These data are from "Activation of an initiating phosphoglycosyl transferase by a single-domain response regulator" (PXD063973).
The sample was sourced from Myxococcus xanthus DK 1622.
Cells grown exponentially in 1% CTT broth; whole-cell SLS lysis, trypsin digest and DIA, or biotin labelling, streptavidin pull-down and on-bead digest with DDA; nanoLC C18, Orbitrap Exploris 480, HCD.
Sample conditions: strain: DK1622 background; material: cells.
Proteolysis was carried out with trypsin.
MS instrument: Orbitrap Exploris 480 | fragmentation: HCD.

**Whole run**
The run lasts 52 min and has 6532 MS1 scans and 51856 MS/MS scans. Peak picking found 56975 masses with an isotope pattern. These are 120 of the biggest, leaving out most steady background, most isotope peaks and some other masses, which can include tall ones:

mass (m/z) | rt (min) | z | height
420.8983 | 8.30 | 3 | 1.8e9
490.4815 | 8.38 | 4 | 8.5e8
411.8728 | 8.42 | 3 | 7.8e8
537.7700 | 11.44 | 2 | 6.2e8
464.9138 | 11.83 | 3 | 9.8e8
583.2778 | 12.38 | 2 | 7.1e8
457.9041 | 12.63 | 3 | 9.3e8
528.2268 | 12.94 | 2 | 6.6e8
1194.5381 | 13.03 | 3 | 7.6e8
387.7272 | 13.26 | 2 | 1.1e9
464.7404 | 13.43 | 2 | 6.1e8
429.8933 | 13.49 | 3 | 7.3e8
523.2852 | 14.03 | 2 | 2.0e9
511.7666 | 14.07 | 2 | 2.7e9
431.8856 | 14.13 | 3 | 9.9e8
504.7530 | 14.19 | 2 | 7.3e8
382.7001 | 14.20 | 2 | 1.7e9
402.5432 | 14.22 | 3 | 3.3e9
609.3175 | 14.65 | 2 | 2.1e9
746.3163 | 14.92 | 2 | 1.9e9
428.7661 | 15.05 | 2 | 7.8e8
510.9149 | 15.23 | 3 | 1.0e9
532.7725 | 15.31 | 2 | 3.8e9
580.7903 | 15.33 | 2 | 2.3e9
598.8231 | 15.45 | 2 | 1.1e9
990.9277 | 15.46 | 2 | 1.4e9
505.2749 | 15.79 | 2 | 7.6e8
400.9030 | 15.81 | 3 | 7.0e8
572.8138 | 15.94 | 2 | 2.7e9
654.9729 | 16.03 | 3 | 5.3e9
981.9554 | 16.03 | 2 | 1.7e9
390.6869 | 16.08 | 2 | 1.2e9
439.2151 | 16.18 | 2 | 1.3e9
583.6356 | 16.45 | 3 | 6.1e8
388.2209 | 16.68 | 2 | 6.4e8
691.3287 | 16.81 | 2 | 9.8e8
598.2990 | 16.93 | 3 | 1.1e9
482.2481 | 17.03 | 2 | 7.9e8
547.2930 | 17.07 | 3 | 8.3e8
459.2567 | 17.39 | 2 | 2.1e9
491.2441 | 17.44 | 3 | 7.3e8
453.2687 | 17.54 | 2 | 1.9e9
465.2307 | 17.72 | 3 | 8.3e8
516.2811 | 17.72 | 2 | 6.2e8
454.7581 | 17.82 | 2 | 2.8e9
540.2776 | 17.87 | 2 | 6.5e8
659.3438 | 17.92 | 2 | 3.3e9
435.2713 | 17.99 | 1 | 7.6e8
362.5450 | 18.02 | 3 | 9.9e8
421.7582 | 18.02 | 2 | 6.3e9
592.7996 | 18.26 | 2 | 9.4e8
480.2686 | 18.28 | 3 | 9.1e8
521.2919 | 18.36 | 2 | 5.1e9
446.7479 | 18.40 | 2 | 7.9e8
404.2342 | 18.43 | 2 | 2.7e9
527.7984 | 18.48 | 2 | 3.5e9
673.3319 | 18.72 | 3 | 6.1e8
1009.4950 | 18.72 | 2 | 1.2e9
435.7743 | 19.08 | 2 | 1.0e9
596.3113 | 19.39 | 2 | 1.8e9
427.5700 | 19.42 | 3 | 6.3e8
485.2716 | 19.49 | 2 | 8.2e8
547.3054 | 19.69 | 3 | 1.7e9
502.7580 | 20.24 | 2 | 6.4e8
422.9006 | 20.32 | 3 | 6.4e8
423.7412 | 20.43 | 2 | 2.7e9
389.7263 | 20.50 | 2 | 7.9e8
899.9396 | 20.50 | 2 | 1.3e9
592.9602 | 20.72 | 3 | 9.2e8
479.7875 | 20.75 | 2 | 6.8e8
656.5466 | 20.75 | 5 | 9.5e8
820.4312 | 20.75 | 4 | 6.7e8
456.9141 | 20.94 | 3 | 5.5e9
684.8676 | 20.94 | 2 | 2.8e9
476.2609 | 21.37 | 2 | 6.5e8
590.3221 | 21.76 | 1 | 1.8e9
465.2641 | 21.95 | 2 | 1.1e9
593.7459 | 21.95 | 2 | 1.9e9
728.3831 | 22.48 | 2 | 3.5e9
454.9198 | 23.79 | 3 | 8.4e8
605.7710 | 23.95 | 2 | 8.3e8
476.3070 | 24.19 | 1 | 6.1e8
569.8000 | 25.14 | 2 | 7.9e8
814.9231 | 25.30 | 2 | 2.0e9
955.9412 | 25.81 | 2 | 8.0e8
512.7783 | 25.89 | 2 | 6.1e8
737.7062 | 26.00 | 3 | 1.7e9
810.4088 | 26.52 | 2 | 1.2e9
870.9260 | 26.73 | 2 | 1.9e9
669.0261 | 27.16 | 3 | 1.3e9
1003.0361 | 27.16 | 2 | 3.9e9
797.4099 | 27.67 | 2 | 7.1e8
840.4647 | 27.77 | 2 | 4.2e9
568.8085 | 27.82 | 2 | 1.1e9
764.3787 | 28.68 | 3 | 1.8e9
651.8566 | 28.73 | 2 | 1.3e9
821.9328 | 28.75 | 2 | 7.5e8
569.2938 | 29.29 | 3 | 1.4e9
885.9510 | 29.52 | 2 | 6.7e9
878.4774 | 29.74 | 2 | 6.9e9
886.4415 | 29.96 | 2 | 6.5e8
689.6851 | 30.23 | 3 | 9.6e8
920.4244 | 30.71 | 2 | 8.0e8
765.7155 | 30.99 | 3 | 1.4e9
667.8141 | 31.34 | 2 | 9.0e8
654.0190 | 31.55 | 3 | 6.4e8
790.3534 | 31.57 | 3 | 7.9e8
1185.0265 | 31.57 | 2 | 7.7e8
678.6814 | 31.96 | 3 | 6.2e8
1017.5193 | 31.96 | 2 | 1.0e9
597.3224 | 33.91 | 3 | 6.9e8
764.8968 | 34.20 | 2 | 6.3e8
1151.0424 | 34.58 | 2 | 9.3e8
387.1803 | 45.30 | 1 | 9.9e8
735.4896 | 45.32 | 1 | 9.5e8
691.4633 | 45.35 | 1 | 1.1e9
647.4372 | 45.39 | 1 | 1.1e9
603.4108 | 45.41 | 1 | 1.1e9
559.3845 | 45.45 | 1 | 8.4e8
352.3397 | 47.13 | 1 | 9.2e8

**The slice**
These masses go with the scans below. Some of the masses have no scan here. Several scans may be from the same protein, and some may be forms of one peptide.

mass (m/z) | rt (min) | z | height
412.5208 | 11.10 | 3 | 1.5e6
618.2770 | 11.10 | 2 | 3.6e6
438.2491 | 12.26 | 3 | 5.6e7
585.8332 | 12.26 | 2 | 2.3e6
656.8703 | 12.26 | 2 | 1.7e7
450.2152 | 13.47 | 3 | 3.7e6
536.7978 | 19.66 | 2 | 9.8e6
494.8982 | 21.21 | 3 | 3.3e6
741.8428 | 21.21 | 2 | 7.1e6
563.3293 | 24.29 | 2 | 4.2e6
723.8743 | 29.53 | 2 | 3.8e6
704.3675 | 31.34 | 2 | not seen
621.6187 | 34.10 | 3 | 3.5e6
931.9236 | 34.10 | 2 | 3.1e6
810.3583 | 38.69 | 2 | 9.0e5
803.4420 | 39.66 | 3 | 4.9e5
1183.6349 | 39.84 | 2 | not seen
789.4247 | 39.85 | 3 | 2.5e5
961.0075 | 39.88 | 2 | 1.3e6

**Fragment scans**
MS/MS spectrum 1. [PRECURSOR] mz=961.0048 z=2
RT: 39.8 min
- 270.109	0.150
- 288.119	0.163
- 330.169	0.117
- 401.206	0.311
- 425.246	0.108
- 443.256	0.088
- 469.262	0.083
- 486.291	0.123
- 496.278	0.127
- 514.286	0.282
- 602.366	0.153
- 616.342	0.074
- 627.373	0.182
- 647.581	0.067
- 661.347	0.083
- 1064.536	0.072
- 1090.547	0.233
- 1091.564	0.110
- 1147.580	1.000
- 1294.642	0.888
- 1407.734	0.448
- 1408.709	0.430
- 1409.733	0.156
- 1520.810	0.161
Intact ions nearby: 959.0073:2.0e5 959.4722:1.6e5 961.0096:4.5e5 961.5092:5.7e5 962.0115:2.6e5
Peak assignments:
m/z 602.37: y6
m/z 1090.55: y10
m/z 1147.58: y11
m/z 1294.64: y12
m/z 1407.73: y13
m/z 1520.81: y14
m/z 288.12: b3
m/z 401.21: b4
m/z 514.29: b5
m/z 627.37: b6
m/z 443.26: y4-NH3
m/z 270.11: b3-H2O
m/z 496.28: b5-H2O
m/z 486.29: a5
m/z 330.17: int SEL
Candidates:
1. ASELLLFGEPFDAATALR | 0.90
From: Enoyl-CoA hydratase/isomerase family protein (MXAN_7157, Q1CWF3)

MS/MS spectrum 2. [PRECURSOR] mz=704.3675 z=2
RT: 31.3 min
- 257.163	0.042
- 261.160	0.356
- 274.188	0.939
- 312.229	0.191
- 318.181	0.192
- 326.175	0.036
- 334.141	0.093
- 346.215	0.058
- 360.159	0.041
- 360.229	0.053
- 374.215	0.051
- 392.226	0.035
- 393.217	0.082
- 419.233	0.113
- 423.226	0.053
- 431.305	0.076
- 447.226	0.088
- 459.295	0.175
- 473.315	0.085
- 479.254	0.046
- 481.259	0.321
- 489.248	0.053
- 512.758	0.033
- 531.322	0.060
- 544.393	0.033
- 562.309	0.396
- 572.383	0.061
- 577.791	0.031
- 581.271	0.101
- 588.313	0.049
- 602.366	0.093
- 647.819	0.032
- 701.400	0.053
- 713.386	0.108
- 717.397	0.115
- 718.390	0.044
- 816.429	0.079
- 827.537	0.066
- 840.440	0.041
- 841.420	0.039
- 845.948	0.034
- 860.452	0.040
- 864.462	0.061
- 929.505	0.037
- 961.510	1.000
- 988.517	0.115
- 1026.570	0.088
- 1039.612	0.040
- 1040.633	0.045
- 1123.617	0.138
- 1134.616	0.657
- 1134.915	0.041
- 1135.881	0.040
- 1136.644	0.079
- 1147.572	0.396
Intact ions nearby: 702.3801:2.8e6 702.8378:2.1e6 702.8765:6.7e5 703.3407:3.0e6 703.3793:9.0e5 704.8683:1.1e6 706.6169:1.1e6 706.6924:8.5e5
Peak assignments:
m/z 531.32: y5
m/z 602.37: y6
m/z 717.40: y7
m/z 864.46: y8
m/z 961.51: y9
m/z 481.26: y9^2
m/z 1147.57: y11
m/z 647.82: y12^2
m/z 261.16: b2
m/z 318.18: b3
m/z 447.23: b4
m/z 334.14: int FGE
m/z 360.16: int PFD
Candidates:
1. LFGEPFDAATALR | 0.99
From: Enoyl-CoA hydratase/isomerase family protein (MXAN_7157, Q1CWF3)

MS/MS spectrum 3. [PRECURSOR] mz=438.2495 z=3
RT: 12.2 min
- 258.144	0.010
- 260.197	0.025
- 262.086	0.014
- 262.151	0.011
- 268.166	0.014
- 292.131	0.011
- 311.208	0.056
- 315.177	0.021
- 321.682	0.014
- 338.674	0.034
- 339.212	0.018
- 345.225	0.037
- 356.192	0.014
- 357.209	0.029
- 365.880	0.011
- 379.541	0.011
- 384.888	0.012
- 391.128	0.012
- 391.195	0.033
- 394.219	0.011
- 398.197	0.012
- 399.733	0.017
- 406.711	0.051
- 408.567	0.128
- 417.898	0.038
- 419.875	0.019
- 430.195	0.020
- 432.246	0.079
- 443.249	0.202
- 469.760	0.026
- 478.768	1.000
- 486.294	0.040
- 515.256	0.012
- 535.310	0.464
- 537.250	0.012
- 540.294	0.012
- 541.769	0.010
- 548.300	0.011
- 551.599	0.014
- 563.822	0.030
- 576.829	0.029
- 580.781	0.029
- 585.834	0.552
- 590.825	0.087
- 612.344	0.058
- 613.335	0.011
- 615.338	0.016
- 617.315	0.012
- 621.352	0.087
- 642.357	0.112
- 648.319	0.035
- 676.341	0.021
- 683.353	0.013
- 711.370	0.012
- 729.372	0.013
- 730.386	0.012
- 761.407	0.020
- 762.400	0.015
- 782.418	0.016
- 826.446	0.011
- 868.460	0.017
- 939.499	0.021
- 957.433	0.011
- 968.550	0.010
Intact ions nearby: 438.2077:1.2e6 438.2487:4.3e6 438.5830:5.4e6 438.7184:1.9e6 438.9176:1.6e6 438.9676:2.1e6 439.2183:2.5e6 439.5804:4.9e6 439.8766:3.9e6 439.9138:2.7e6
Peak assignments:
m/z 345.23: y3
m/z 642.36: y6
m/z 321.68: y6^2
m/z 399.73: y7^2
m/z 443.25: y8^2
m/z 478.77: y9^2
m/z 535.31: y10^2
m/z 585.83: y11^2
m/z 621.35: y12^2
m/z 357.21: b4
m/z 868.46: y8-NH3
m/z 939.50: y9-NH3
m/z 469.76: y9-H2O^2
m/z 576.83: y11-H2O^2
m/z 612.34: y12-H2O^2
m/z 432.25: parent-H2O^3
m/z 315.18: int ASR
Candidates:
1. AATLASRPAEAVR | 0.99
From: Enoyl-CoA hydratase/isomerase family protein (MXAN_7157, Q1CWF3)

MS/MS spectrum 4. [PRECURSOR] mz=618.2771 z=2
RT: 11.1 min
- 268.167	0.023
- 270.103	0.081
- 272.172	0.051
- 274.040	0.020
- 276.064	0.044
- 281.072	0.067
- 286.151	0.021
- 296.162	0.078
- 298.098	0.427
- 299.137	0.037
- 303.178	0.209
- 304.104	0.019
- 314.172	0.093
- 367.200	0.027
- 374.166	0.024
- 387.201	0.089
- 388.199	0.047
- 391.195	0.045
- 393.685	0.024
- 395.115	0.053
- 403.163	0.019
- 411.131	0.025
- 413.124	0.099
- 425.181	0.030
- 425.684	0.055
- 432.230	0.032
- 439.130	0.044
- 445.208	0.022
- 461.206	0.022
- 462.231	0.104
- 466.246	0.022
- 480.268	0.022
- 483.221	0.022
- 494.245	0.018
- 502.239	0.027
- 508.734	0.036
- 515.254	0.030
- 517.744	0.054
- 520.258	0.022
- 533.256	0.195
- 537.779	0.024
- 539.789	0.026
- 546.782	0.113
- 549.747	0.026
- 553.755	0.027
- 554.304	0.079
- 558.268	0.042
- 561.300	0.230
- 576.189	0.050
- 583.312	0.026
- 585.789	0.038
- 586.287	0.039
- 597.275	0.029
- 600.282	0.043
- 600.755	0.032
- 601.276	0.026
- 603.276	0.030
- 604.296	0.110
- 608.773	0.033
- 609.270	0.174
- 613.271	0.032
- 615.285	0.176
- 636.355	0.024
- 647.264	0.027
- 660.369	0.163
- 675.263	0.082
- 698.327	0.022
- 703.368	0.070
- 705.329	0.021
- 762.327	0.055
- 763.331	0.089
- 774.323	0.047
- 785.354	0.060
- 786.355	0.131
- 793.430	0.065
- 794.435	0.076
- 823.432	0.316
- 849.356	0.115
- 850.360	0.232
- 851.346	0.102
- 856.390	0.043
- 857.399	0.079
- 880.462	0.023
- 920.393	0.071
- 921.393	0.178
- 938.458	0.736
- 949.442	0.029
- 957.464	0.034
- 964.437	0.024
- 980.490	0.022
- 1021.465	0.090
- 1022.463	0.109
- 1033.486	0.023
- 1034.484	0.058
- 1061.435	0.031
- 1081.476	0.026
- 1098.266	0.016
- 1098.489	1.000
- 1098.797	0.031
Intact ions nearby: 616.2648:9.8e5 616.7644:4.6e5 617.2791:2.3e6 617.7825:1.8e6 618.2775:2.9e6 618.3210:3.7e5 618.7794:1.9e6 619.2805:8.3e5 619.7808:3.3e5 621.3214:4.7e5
Peak assignments:
m/z 391.20: y3
m/z 462.23: y4
m/z 561.30: y5
m/z 660.37: y6
m/z 823.43: y7
m/z 938.46: y8
m/z 1098.49: y9
m/z 549.75: y9^2
m/z 298.10: b2
m/z 413.12: b3
m/z 576.19: b4
m/z 675.26: b5
m/z 774.32: b6
m/z 1061.44: b9
m/z 286.15: y2-H2O
m/z 374.17: y3-NH3
m/z 445.21: y4-NH3
m/z 395.12: b3-H2O
m/z 270.10: a2
m/z 647.26: a5
m/z 609.27: parent-H2O^2
m/z 276.06: int C[Carbamidomethyl]D
m/z 439.13: int C[Carbamidomethyl]DY
Candidates:
1. HC[Carbamidomethyl]DYVVASER | 0.99
From: Enoyl-CoA hydratase/isomerase family protein (MXAN_7157, Q1CWF3)

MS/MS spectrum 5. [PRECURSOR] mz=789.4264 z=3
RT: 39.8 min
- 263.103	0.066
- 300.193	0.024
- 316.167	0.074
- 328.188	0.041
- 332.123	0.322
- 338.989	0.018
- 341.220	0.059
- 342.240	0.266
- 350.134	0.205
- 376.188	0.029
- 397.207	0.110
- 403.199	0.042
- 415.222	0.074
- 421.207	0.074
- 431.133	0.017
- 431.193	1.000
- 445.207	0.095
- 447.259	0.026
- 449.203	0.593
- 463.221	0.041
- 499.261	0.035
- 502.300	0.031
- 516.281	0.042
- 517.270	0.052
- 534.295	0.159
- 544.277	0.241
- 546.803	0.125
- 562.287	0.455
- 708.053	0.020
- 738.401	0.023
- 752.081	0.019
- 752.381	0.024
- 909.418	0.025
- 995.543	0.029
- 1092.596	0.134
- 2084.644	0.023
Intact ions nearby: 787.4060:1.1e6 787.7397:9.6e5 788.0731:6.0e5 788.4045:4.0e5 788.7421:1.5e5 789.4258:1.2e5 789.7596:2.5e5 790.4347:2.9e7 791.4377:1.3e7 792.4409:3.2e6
Peak assignments:
m/z 341.22: y3
m/z 995.54: y9
m/z 1092.60: y10
m/z 546.80: y10^2
m/z 502.30: b5
Candidates:
1. LLGFAIFSPAEQPPDEVLTPPK | 0.60
From: Acetyltransferase, GNAT family (MXAN_4594, Q1D3L1), if the peptide is right

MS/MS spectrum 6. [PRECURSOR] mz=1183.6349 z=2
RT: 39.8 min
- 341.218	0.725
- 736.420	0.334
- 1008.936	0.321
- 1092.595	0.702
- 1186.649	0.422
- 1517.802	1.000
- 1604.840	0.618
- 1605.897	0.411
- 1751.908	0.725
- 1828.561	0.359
Peak assignments:
m/z 341.22: y3
m/z 1092.60: y10
m/z 1517.80: y14
m/z 1604.84: y15
m/z 1751.91: y16
Candidates:
1. LLGFAIFSPAEQPPDEVLTPPK | 0.60
From: Acetyltransferase, GNAT family (MXAN_4594, Q1D3L1), if the peptide is right

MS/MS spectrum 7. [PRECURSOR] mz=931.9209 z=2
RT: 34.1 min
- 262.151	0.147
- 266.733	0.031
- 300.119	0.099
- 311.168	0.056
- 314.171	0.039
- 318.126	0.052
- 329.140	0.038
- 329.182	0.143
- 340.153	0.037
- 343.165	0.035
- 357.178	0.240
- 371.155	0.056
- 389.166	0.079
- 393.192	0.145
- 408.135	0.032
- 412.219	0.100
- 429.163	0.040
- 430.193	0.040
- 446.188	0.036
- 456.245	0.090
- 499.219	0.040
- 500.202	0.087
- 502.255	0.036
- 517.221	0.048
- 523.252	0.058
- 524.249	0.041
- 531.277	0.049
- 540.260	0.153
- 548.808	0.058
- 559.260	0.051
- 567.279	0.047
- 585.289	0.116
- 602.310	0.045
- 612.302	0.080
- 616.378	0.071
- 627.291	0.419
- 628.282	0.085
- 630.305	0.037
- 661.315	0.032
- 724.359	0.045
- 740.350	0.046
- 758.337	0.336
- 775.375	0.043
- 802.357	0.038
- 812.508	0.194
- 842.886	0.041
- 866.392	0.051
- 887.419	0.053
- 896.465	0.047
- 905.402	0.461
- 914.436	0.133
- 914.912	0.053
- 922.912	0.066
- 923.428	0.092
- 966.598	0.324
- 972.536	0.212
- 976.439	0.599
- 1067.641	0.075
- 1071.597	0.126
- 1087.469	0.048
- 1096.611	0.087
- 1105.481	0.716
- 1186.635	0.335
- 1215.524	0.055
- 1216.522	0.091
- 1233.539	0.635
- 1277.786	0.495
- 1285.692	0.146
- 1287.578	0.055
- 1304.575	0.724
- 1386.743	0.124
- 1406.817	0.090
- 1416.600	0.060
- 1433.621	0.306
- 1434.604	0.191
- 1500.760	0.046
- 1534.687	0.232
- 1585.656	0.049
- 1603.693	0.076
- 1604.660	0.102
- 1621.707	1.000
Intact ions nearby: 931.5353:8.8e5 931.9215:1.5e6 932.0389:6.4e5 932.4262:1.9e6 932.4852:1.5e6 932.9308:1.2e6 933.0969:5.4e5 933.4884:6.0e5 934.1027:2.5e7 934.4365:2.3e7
Peak assignments:
m/z 262.15: y2
m/z 393.19: y3
m/z 540.26: y4
m/z 627.29: y5
m/z 758.34: y6
m/z 905.40: y7
m/z 976.44: y8
m/z 1105.48: y9
m/z 1233.54: y10
m/z 1304.58: y11
m/z 1433.62: y12
m/z 1621.71: y14
m/z 329.18: b3
m/z 630.31: b6
m/z 887.42: b8
m/z 1087.47: y9-H2O
m/z 1215.52: y10-H2O
m/z 1216.52: y10-NH3
m/z 1416.60: y12-NH3
m/z 1603.69: y14-H2O
m/z 1604.66: y14-NH3
m/z 311.17: b3-H2O
m/z 412.22: b4-H2O
m/z 612.30: b6-H2O
m/z 922.91: parent-H2O^2
m/z 389.17: int STEA
m/z 430.19: int TEAQ
m/z 446.19: int QSTE
Candidates:
1. LQSTEAQEAFMSFMSR | 0.99
From: Enoyl-CoA hydratase/isomerase family protein (MXAN_7157, Q1CWF3)

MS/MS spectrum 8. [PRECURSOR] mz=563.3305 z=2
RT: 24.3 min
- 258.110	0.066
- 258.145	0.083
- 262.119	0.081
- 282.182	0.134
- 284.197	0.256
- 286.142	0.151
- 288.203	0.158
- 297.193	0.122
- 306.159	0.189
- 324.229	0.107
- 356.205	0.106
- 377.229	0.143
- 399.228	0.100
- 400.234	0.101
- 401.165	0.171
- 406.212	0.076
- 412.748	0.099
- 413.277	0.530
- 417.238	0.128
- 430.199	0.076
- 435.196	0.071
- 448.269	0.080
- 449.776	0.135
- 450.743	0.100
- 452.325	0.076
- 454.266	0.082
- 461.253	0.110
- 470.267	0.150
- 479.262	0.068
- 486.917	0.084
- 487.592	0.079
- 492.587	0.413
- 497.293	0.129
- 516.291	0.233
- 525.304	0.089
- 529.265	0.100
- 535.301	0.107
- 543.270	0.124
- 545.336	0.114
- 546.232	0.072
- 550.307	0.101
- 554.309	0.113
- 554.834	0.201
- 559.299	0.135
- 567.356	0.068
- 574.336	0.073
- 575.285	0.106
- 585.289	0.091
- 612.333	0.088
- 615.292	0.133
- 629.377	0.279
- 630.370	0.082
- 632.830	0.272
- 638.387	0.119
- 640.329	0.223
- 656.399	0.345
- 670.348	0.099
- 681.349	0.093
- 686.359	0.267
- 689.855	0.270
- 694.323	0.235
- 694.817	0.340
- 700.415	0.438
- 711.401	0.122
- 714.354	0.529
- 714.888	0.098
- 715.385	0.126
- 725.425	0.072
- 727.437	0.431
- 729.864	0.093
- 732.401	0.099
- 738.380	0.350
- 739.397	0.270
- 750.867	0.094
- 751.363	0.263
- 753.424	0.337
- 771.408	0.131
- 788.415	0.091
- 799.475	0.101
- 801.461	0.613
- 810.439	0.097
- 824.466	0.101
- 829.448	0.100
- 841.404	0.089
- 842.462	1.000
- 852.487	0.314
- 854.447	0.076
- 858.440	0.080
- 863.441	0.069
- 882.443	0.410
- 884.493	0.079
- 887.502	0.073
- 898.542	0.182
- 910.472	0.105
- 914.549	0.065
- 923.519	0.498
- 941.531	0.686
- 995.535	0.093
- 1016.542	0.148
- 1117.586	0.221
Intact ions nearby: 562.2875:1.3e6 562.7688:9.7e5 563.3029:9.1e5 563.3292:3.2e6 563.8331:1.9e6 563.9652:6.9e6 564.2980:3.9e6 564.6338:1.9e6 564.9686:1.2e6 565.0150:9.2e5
Peak assignments:
m/z 413.28: y4
m/z 656.40: y6
m/z 727.44: y7
m/z 842.46: y8
m/z 941.53: y9
m/z 284.20: b3
m/z 399.23: b4
m/z 470.27: b5
m/z 585.29: b6
m/z 810.44: b8
m/z 923.52: b9
m/z 638.39: y6-H2O
m/z 286.14: int VDA
m/z 324.23: int PIL
m/z 401.17: int VDAD
m/z 452.33: int KPIL
m/z 454.27: int DKPI
Candidates:
1. ALVDADKPILA | 0.99
From: Enoyl-CoA hydratase/isomerase family protein (MXAN_7157, Q1CWF3)

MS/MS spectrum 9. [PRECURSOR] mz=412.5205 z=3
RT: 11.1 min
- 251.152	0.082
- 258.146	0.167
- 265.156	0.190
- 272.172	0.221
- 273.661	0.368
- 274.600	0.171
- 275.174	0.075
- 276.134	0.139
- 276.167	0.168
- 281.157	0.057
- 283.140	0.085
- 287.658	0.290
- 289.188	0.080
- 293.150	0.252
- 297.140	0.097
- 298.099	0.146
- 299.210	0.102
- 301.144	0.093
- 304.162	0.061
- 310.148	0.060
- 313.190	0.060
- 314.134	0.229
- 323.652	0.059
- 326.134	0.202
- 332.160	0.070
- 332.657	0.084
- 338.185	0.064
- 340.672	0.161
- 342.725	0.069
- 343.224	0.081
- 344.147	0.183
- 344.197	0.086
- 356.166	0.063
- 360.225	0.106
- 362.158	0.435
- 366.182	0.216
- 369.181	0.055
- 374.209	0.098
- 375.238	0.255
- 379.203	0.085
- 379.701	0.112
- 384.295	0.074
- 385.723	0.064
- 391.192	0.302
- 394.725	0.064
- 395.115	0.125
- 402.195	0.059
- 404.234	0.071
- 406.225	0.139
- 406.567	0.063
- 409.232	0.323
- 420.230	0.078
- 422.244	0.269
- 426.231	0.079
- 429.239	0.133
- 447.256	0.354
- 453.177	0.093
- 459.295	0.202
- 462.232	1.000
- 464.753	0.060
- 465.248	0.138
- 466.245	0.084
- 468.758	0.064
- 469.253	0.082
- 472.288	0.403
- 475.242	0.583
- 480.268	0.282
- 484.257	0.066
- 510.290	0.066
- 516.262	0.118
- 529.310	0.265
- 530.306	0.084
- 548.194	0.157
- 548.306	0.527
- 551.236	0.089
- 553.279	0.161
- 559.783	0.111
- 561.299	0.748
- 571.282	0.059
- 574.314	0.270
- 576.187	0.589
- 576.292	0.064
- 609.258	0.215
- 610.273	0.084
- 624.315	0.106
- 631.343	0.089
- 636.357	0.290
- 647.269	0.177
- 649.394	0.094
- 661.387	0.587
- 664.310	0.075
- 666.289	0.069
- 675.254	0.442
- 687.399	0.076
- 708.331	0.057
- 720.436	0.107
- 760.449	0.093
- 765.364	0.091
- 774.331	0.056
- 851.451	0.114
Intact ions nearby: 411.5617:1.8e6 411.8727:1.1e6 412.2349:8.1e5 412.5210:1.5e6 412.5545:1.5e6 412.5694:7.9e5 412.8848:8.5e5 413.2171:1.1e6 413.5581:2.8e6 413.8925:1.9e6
Same neutral mass as scan 4, in a different charge state and at about the same time. The peaks in common include that scan's b2, b4, b5, b6, y3, y4 and y5.
Peak assignments:
m/z 304.16: y2
m/z 391.19: y3
m/z 462.23: y4
m/z 561.30: y5
m/z 281.16: y5^2
m/z 298.10: b2
m/z 576.19: b4
m/z 675.25: b5
m/z 774.33: b6
m/z 395.12: b3-H2O
m/z 548.19: a4
m/z 258.15: int VAS
Candidates:
1. HC[Carbamidomethyl]DYVVASER | 0.99
From: Enoyl-CoA hydratase/isomerase family protein (MXAN_7157, Q1CWF3)

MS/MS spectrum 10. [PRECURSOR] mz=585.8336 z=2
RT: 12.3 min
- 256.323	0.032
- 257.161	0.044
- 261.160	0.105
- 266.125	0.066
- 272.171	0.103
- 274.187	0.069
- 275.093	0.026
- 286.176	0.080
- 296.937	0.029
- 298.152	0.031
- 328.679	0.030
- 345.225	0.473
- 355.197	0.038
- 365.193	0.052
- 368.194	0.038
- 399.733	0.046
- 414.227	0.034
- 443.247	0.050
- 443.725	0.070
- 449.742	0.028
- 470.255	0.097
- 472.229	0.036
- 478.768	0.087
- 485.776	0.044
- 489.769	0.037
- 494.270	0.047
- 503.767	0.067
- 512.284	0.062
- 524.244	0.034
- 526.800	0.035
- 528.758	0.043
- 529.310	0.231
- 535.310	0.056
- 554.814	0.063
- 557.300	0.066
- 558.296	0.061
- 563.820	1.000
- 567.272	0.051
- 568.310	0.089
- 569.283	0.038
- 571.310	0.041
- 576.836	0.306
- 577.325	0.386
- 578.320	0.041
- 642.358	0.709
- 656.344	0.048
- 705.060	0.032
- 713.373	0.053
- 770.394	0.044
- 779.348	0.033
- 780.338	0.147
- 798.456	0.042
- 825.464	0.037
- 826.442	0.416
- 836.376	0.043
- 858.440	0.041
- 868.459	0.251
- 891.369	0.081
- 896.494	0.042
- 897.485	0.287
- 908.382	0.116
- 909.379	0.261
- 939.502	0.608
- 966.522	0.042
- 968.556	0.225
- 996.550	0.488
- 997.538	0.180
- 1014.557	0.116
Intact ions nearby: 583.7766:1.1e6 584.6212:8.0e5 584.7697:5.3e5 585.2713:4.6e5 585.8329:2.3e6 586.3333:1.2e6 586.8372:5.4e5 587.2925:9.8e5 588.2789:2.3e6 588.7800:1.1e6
Against scan 3, this peptide measures about 142.07 Da lighter. The two peak together, so the shorter may have broken off the longer in the ion source. The peaks in common include that scan's y3, y6, y7^2, y8^2, y9^2 and y10^2.
Peak assignments:
m/z 274.19: y2
m/z 345.23: y3
m/z 642.36: y6
m/z 798.46: y7
m/z 399.73: y7^2
m/z 443.25: y8^2
m/z 478.77: y9^2
m/z 535.31: y10^2
m/z 286.18: b3
m/z 529.31: b5
m/z 826.44: b8
m/z 897.49: b9
m/z 996.55: b10
m/z 257.16: y2-NH3
m/z 868.46: y8-NH3
m/z 939.50: y9-NH3
m/z 470.26: y9-NH3^2
m/z 526.80: y10-NH3^2
m/z 355.20: b4-H2O
m/z 512.28: b5-NH3
m/z 489.77: b10-H2O^2
m/z 968.56: a10
m/z 577.33: parent-NH3^2
Candidates:
1. TLASRPAEAVR | 0.99
From: Enoyl-CoA hydratase/isomerase family protein (MXAN_7157, Q1CWF3)

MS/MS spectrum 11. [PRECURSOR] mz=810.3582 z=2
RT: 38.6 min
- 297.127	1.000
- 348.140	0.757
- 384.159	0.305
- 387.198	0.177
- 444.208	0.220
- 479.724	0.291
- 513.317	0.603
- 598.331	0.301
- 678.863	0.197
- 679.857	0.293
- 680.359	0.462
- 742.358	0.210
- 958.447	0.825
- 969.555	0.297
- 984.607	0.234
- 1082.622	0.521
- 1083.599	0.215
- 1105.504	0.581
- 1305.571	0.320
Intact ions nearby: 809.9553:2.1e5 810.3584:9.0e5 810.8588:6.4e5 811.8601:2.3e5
Peak assignments:
m/z 297.13: y2
m/z 384.16: y3
m/z 958.45: b9
m/z 1105.50: b10
m/z 1305.57: b12-H2O
Candidates:
1. LQSTEAQEAFMSFM | 0.90
From: Enoyl-CoA hydratase/isomerase family protein (MXAN_7157, Q1CWF3)

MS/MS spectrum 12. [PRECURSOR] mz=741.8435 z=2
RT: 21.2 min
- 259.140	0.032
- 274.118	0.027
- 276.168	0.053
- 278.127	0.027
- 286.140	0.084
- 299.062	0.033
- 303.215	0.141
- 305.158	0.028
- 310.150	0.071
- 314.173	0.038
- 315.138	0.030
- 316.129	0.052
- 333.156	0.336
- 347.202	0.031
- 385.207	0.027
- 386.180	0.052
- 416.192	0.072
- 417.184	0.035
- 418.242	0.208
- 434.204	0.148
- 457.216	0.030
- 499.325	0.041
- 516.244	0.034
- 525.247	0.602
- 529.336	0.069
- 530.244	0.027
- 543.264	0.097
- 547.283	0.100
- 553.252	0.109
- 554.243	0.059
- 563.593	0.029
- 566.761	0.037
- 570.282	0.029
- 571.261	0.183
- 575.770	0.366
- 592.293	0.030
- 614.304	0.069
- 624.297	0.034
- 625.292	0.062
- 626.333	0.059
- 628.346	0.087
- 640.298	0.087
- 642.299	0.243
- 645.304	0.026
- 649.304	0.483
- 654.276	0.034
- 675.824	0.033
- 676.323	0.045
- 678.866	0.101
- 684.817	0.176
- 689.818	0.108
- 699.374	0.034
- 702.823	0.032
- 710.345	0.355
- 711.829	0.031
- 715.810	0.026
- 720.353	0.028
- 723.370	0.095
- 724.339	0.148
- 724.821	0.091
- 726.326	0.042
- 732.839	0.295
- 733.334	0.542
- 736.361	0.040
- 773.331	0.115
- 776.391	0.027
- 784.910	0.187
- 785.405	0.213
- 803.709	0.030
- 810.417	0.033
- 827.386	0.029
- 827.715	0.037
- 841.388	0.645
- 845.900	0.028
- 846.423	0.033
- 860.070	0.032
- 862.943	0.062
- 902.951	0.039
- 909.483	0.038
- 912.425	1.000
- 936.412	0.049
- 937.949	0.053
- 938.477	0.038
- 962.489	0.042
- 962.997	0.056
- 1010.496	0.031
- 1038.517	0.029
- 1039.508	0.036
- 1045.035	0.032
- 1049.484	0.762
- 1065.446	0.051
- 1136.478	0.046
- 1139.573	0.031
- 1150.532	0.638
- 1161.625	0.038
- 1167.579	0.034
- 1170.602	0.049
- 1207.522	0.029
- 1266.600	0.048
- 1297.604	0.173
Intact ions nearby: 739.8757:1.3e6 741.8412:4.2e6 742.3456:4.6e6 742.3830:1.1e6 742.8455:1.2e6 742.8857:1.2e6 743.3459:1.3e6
Peak assignments:
m/z 276.17: y2
m/z 347.20: y3
m/z 418.24: y4
m/z 547.28: y5
m/z 710.35: y6
m/z 841.39: y7
m/z 912.43: y8
m/z 1049.48: y9
m/z 525.25: y9^2
m/z 1150.53: y10
m/z 575.77: y10^2
m/z 1297.60: y11
m/z 649.30: y11^2
m/z 684.82: y12^2
m/z 333.16: b3
m/z 434.20: b4
m/z 571.26: b5
m/z 642.30: b6
m/z 773.33: b7
m/z 936.41: b8
m/z 1065.45: b9
m/z 1136.48: b10
m/z 1207.52: b11
m/z 259.14: y2-NH3
m/z 516.24: y9-H2O^2
m/z 566.76: y10-H2O^2
m/z 640.30: y11-H2O^2
m/z 675.82: y12-H2O^2
m/z 316.13: b3-NH3
m/z 416.19: b4-H2O
m/z 553.25: b5-H2O
m/z 554.24: b5-NH3
m/z 624.30: b6-H2O
m/z 305.16: a3
m/z 543.26: a5
m/z 614.30: a6
m/z 732.84: parent-H2O^2
m/z 733.33: parent-NH3^2
m/z 310.15: int THA
m/z 386.18: int FTH
m/z 676.32: y12-H2O^2 M+1
Candidates:
1. NAFTHAMYEAATR | 0.99
From: Enoyl-CoA hydratase/isomerase family protein (MXAN_7157, Q1CWF3)

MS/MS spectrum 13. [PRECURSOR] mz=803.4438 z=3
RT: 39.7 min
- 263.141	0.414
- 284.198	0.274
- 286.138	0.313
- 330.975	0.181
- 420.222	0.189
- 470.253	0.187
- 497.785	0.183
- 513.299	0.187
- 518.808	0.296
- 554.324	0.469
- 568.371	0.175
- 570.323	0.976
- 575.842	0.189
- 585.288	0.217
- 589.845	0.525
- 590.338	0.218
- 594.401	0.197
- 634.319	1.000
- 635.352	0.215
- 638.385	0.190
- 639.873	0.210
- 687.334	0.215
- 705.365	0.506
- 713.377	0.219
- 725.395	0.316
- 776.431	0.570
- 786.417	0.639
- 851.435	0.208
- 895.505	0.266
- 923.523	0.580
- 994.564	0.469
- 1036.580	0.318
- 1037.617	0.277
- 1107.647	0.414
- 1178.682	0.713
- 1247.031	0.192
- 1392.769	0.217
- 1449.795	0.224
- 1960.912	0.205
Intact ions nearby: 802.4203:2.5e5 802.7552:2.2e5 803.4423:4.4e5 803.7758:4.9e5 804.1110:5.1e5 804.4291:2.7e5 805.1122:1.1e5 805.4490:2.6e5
Relative to scan 8, the neutral mass is about 1282.66 Da heavier. The peaks in common include that scan's b3, b6 and b9.
Peak assignments:
m/z 263.14: y2
m/z 635.35: y6
m/z 284.20: b3
m/z 470.25: b5
m/z 585.29: b6
m/z 713.38: b7
m/z 923.52: b9
m/z 518.81: b10^2
m/z 1107.65: b11
m/z 554.32: b11^2
m/z 1178.68: b12
m/z 589.85: b12^2
m/z 1392.77: b14
m/z 1449.80: b15
m/z 725.40: b15^2
m/z 286.14: int VDA
Candidates:
1. ALVDADKPILAAVDGPAVGIGTTML | 0.99
From: Enoyl-CoA hydratase/isomerase family protein (MXAN_7157, Q1CWF3)

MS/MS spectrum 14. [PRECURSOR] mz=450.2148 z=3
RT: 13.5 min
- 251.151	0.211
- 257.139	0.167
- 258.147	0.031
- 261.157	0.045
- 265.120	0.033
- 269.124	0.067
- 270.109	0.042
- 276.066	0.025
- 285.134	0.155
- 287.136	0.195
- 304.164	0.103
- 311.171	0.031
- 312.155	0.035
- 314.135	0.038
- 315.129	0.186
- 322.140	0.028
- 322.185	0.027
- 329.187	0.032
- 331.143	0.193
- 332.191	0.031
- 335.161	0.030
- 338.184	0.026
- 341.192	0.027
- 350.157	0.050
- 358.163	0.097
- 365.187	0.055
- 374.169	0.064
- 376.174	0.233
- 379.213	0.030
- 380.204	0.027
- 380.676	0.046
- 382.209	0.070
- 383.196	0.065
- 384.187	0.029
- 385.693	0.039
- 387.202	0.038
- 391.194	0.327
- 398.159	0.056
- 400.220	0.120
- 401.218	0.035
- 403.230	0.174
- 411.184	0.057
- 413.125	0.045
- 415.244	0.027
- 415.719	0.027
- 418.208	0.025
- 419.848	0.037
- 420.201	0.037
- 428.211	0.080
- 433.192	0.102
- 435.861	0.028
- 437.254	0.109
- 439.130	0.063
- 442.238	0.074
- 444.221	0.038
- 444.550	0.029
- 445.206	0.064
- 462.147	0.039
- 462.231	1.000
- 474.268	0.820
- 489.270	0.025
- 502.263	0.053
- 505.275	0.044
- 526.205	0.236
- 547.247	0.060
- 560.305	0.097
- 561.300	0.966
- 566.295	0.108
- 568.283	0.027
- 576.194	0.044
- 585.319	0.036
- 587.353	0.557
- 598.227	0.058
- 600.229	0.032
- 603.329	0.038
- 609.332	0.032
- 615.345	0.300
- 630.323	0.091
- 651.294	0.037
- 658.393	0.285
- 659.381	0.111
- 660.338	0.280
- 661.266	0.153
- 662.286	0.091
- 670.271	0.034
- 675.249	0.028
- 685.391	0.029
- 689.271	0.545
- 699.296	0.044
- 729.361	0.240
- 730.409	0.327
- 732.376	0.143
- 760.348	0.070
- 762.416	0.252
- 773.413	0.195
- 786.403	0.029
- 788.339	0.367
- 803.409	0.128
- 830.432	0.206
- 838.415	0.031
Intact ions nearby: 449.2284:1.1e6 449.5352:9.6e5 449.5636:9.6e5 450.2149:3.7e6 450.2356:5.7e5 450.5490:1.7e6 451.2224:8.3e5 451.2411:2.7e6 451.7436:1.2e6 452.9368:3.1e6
Compared with scan 9, the neutral mass is about 113.08 Da heavier. Recurring here: that scan's y2, y3, y4 and y5. Shifted by that mass: that scan's b2 to 411.18 (b3 here), b4 to 689.27 (b5 here), b5 to 788.34 (b6 here).
Peak assignments:
m/z 304.16: y2
m/z 391.19: y3
m/z 462.23: y4
m/z 561.30: y5
m/z 251.15: b2
m/z 411.18: b3
m/z 526.21: b4
m/z 689.27: b5
m/z 788.34: b6
m/z 287.14: y2-NH3
m/z 374.17: y3-NH3
m/z 444.22: y4-H2O
m/z 445.21: y4-NH3
m/z 760.35: a6
m/z 258.15: int VAS
m/z 413.13: int HC[Carbamidomethyl]D
m/z 439.13: int C[Carbamidomethyl]DY
Candidates:
1. LHC[Carbamidomethyl]DYVVASER | 0.99
From: Enoyl-CoA hydratase/isomerase family protein (MXAN_7157, Q1CWF3)

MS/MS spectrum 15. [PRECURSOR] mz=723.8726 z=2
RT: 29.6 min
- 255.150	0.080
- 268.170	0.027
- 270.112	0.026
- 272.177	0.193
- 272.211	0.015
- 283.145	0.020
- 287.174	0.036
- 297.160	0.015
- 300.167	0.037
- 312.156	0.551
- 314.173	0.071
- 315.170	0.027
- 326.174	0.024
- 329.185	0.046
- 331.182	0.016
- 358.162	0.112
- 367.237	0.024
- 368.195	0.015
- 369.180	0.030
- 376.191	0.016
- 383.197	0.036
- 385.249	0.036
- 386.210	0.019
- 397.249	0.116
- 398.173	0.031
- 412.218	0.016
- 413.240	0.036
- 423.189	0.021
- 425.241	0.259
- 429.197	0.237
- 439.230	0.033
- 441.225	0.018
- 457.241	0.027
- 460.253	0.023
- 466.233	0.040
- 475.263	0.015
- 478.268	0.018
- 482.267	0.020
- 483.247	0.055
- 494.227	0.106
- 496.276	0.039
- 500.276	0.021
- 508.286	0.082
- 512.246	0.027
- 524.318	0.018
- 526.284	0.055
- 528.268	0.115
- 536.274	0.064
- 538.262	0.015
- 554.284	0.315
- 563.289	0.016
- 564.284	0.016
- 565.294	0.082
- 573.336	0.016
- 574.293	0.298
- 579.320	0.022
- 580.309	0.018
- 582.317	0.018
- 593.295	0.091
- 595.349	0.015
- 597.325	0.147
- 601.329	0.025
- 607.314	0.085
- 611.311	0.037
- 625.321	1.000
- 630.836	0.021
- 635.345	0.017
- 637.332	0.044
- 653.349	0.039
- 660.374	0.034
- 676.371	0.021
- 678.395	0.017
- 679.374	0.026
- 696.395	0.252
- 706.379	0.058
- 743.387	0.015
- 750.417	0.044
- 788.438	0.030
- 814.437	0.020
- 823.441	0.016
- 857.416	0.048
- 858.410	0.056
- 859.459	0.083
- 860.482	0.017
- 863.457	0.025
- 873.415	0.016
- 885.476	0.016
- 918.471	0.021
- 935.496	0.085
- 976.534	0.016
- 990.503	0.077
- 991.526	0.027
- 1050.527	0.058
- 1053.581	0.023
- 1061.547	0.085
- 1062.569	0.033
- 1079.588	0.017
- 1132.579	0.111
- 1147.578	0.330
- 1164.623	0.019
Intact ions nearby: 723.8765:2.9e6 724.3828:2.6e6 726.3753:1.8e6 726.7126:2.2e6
Peak assignments:
m/z 460.25: y4
m/z 573.34: y5
m/z 660.37: y6
m/z 788.44: y7
m/z 859.46: y8
m/z 990.50: y9
m/z 1061.55: y10
m/z 1132.58: y11
m/z 315.17: b4
m/z 386.21: b5
m/z 457.24: b6
m/z 607.31: y12-H2O^2
m/z 297.16: b4-H2O
m/z 368.20: b5-H2O
m/z 439.23: b6-H2O
m/z 287.17: a4
Candidates:
1. ASGVAAMAQSLGLDR | 0.90
From: PEGA domain-containing protein (MXAN_2481, Q1D9H2)
Looks chimeric with: WLPDGQLEYLGR, 2+, precursor 723.87. Ions: y4 508.29, y5 637.33, y6 750.42, y8 935.50, y9 1050.53, y10 1147.58

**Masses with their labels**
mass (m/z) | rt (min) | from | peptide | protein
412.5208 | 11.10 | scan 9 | HC[Carbamidomethyl]DYVVASER | Enoyl-CoA hydratase/isomerase family protein (Q1CWF3)
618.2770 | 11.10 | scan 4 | HC[Carbamidomethyl]DYVVASER | Enoyl-CoA hydratase/isomerase family protein (Q1CWF3)
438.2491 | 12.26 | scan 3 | AATLASRPAEAVR | Enoyl-CoA hydratase/isomerase family protein (Q1CWF3)
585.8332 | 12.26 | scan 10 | TLASRPAEAVR | Enoyl-CoA hydratase/isomerase family protein (Q1CWF3)
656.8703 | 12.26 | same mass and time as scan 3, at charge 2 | AATLASRPAEAVR | Enoyl-CoA hydratase/isomerase family protein (Q1CWF3)
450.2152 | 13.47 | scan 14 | LHC[Carbamidomethyl]DYVVASER | Enoyl-CoA hydratase/isomerase family protein (Q1CWF3)
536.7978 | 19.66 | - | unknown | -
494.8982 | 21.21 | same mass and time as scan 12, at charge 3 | NAFTHAMYEAATR | Enoyl-CoA hydratase/isomerase family protein (Q1CWF3)
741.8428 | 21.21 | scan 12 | NAFTHAMYEAATR | Enoyl-CoA hydratase/isomerase family protein (Q1CWF3)
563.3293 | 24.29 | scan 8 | ALVDADKPILA | Enoyl-CoA hydratase/isomerase family protein (Q1CWF3)
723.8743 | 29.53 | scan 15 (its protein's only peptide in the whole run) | ASGVAAMAQSLGLDR | PEGA domain-containing protein (Q1D9H2) (rests on one peptide)
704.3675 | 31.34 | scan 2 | LFGEPFDAATALR | Enoyl-CoA hydratase/isomerase family protein (Q1CWF3)
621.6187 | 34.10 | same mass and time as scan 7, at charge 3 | LQSTEAQEAFMSFMSR | Enoyl-CoA hydratase/isomerase family protein (Q1CWF3)
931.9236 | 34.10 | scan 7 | LQSTEAQEAFMSFMSR | Enoyl-CoA hydratase/isomerase family protein (Q1CWF3)
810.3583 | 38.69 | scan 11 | LQSTEAQEAFMSFM | Enoyl-CoA hydratase/isomerase family protein (Q1CWF3)
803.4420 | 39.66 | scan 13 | ALVDADKPILAAVDGPAVGIGTTML | Enoyl-CoA hydratase/isomerase family protein (Q1CWF3)
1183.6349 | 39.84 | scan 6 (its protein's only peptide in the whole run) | LLGFAIFSPAEQPPDEVLTPPK (uncertain) | Acetyltransferase, GNAT family (Q1D3L1), if the peptide is right (rests on one peptide)
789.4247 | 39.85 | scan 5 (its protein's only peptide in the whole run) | LLGFAIFSPAEQPPDEVLTPPK (uncertain) | Acetyltransferase, GNAT family (Q1D3L1), if the peptide is right (rests on one peptide)
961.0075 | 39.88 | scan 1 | ASELLLFGEPFDAATALR | Enoyl-CoA hydratase/isomerase family protein (Q1CWF3)

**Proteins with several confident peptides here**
- Scans 1, 2, 3, 4, 7, 8, 9, 10, 11, 12, 13 and 14: 11 peptides of Enoyl-CoA hydratase/isomerase family protein (MXAN_7157, Q1CWF3). These scans cover residues 25-37, 87-122, 153-170, 191-203 and 232-247 of its 250 residues.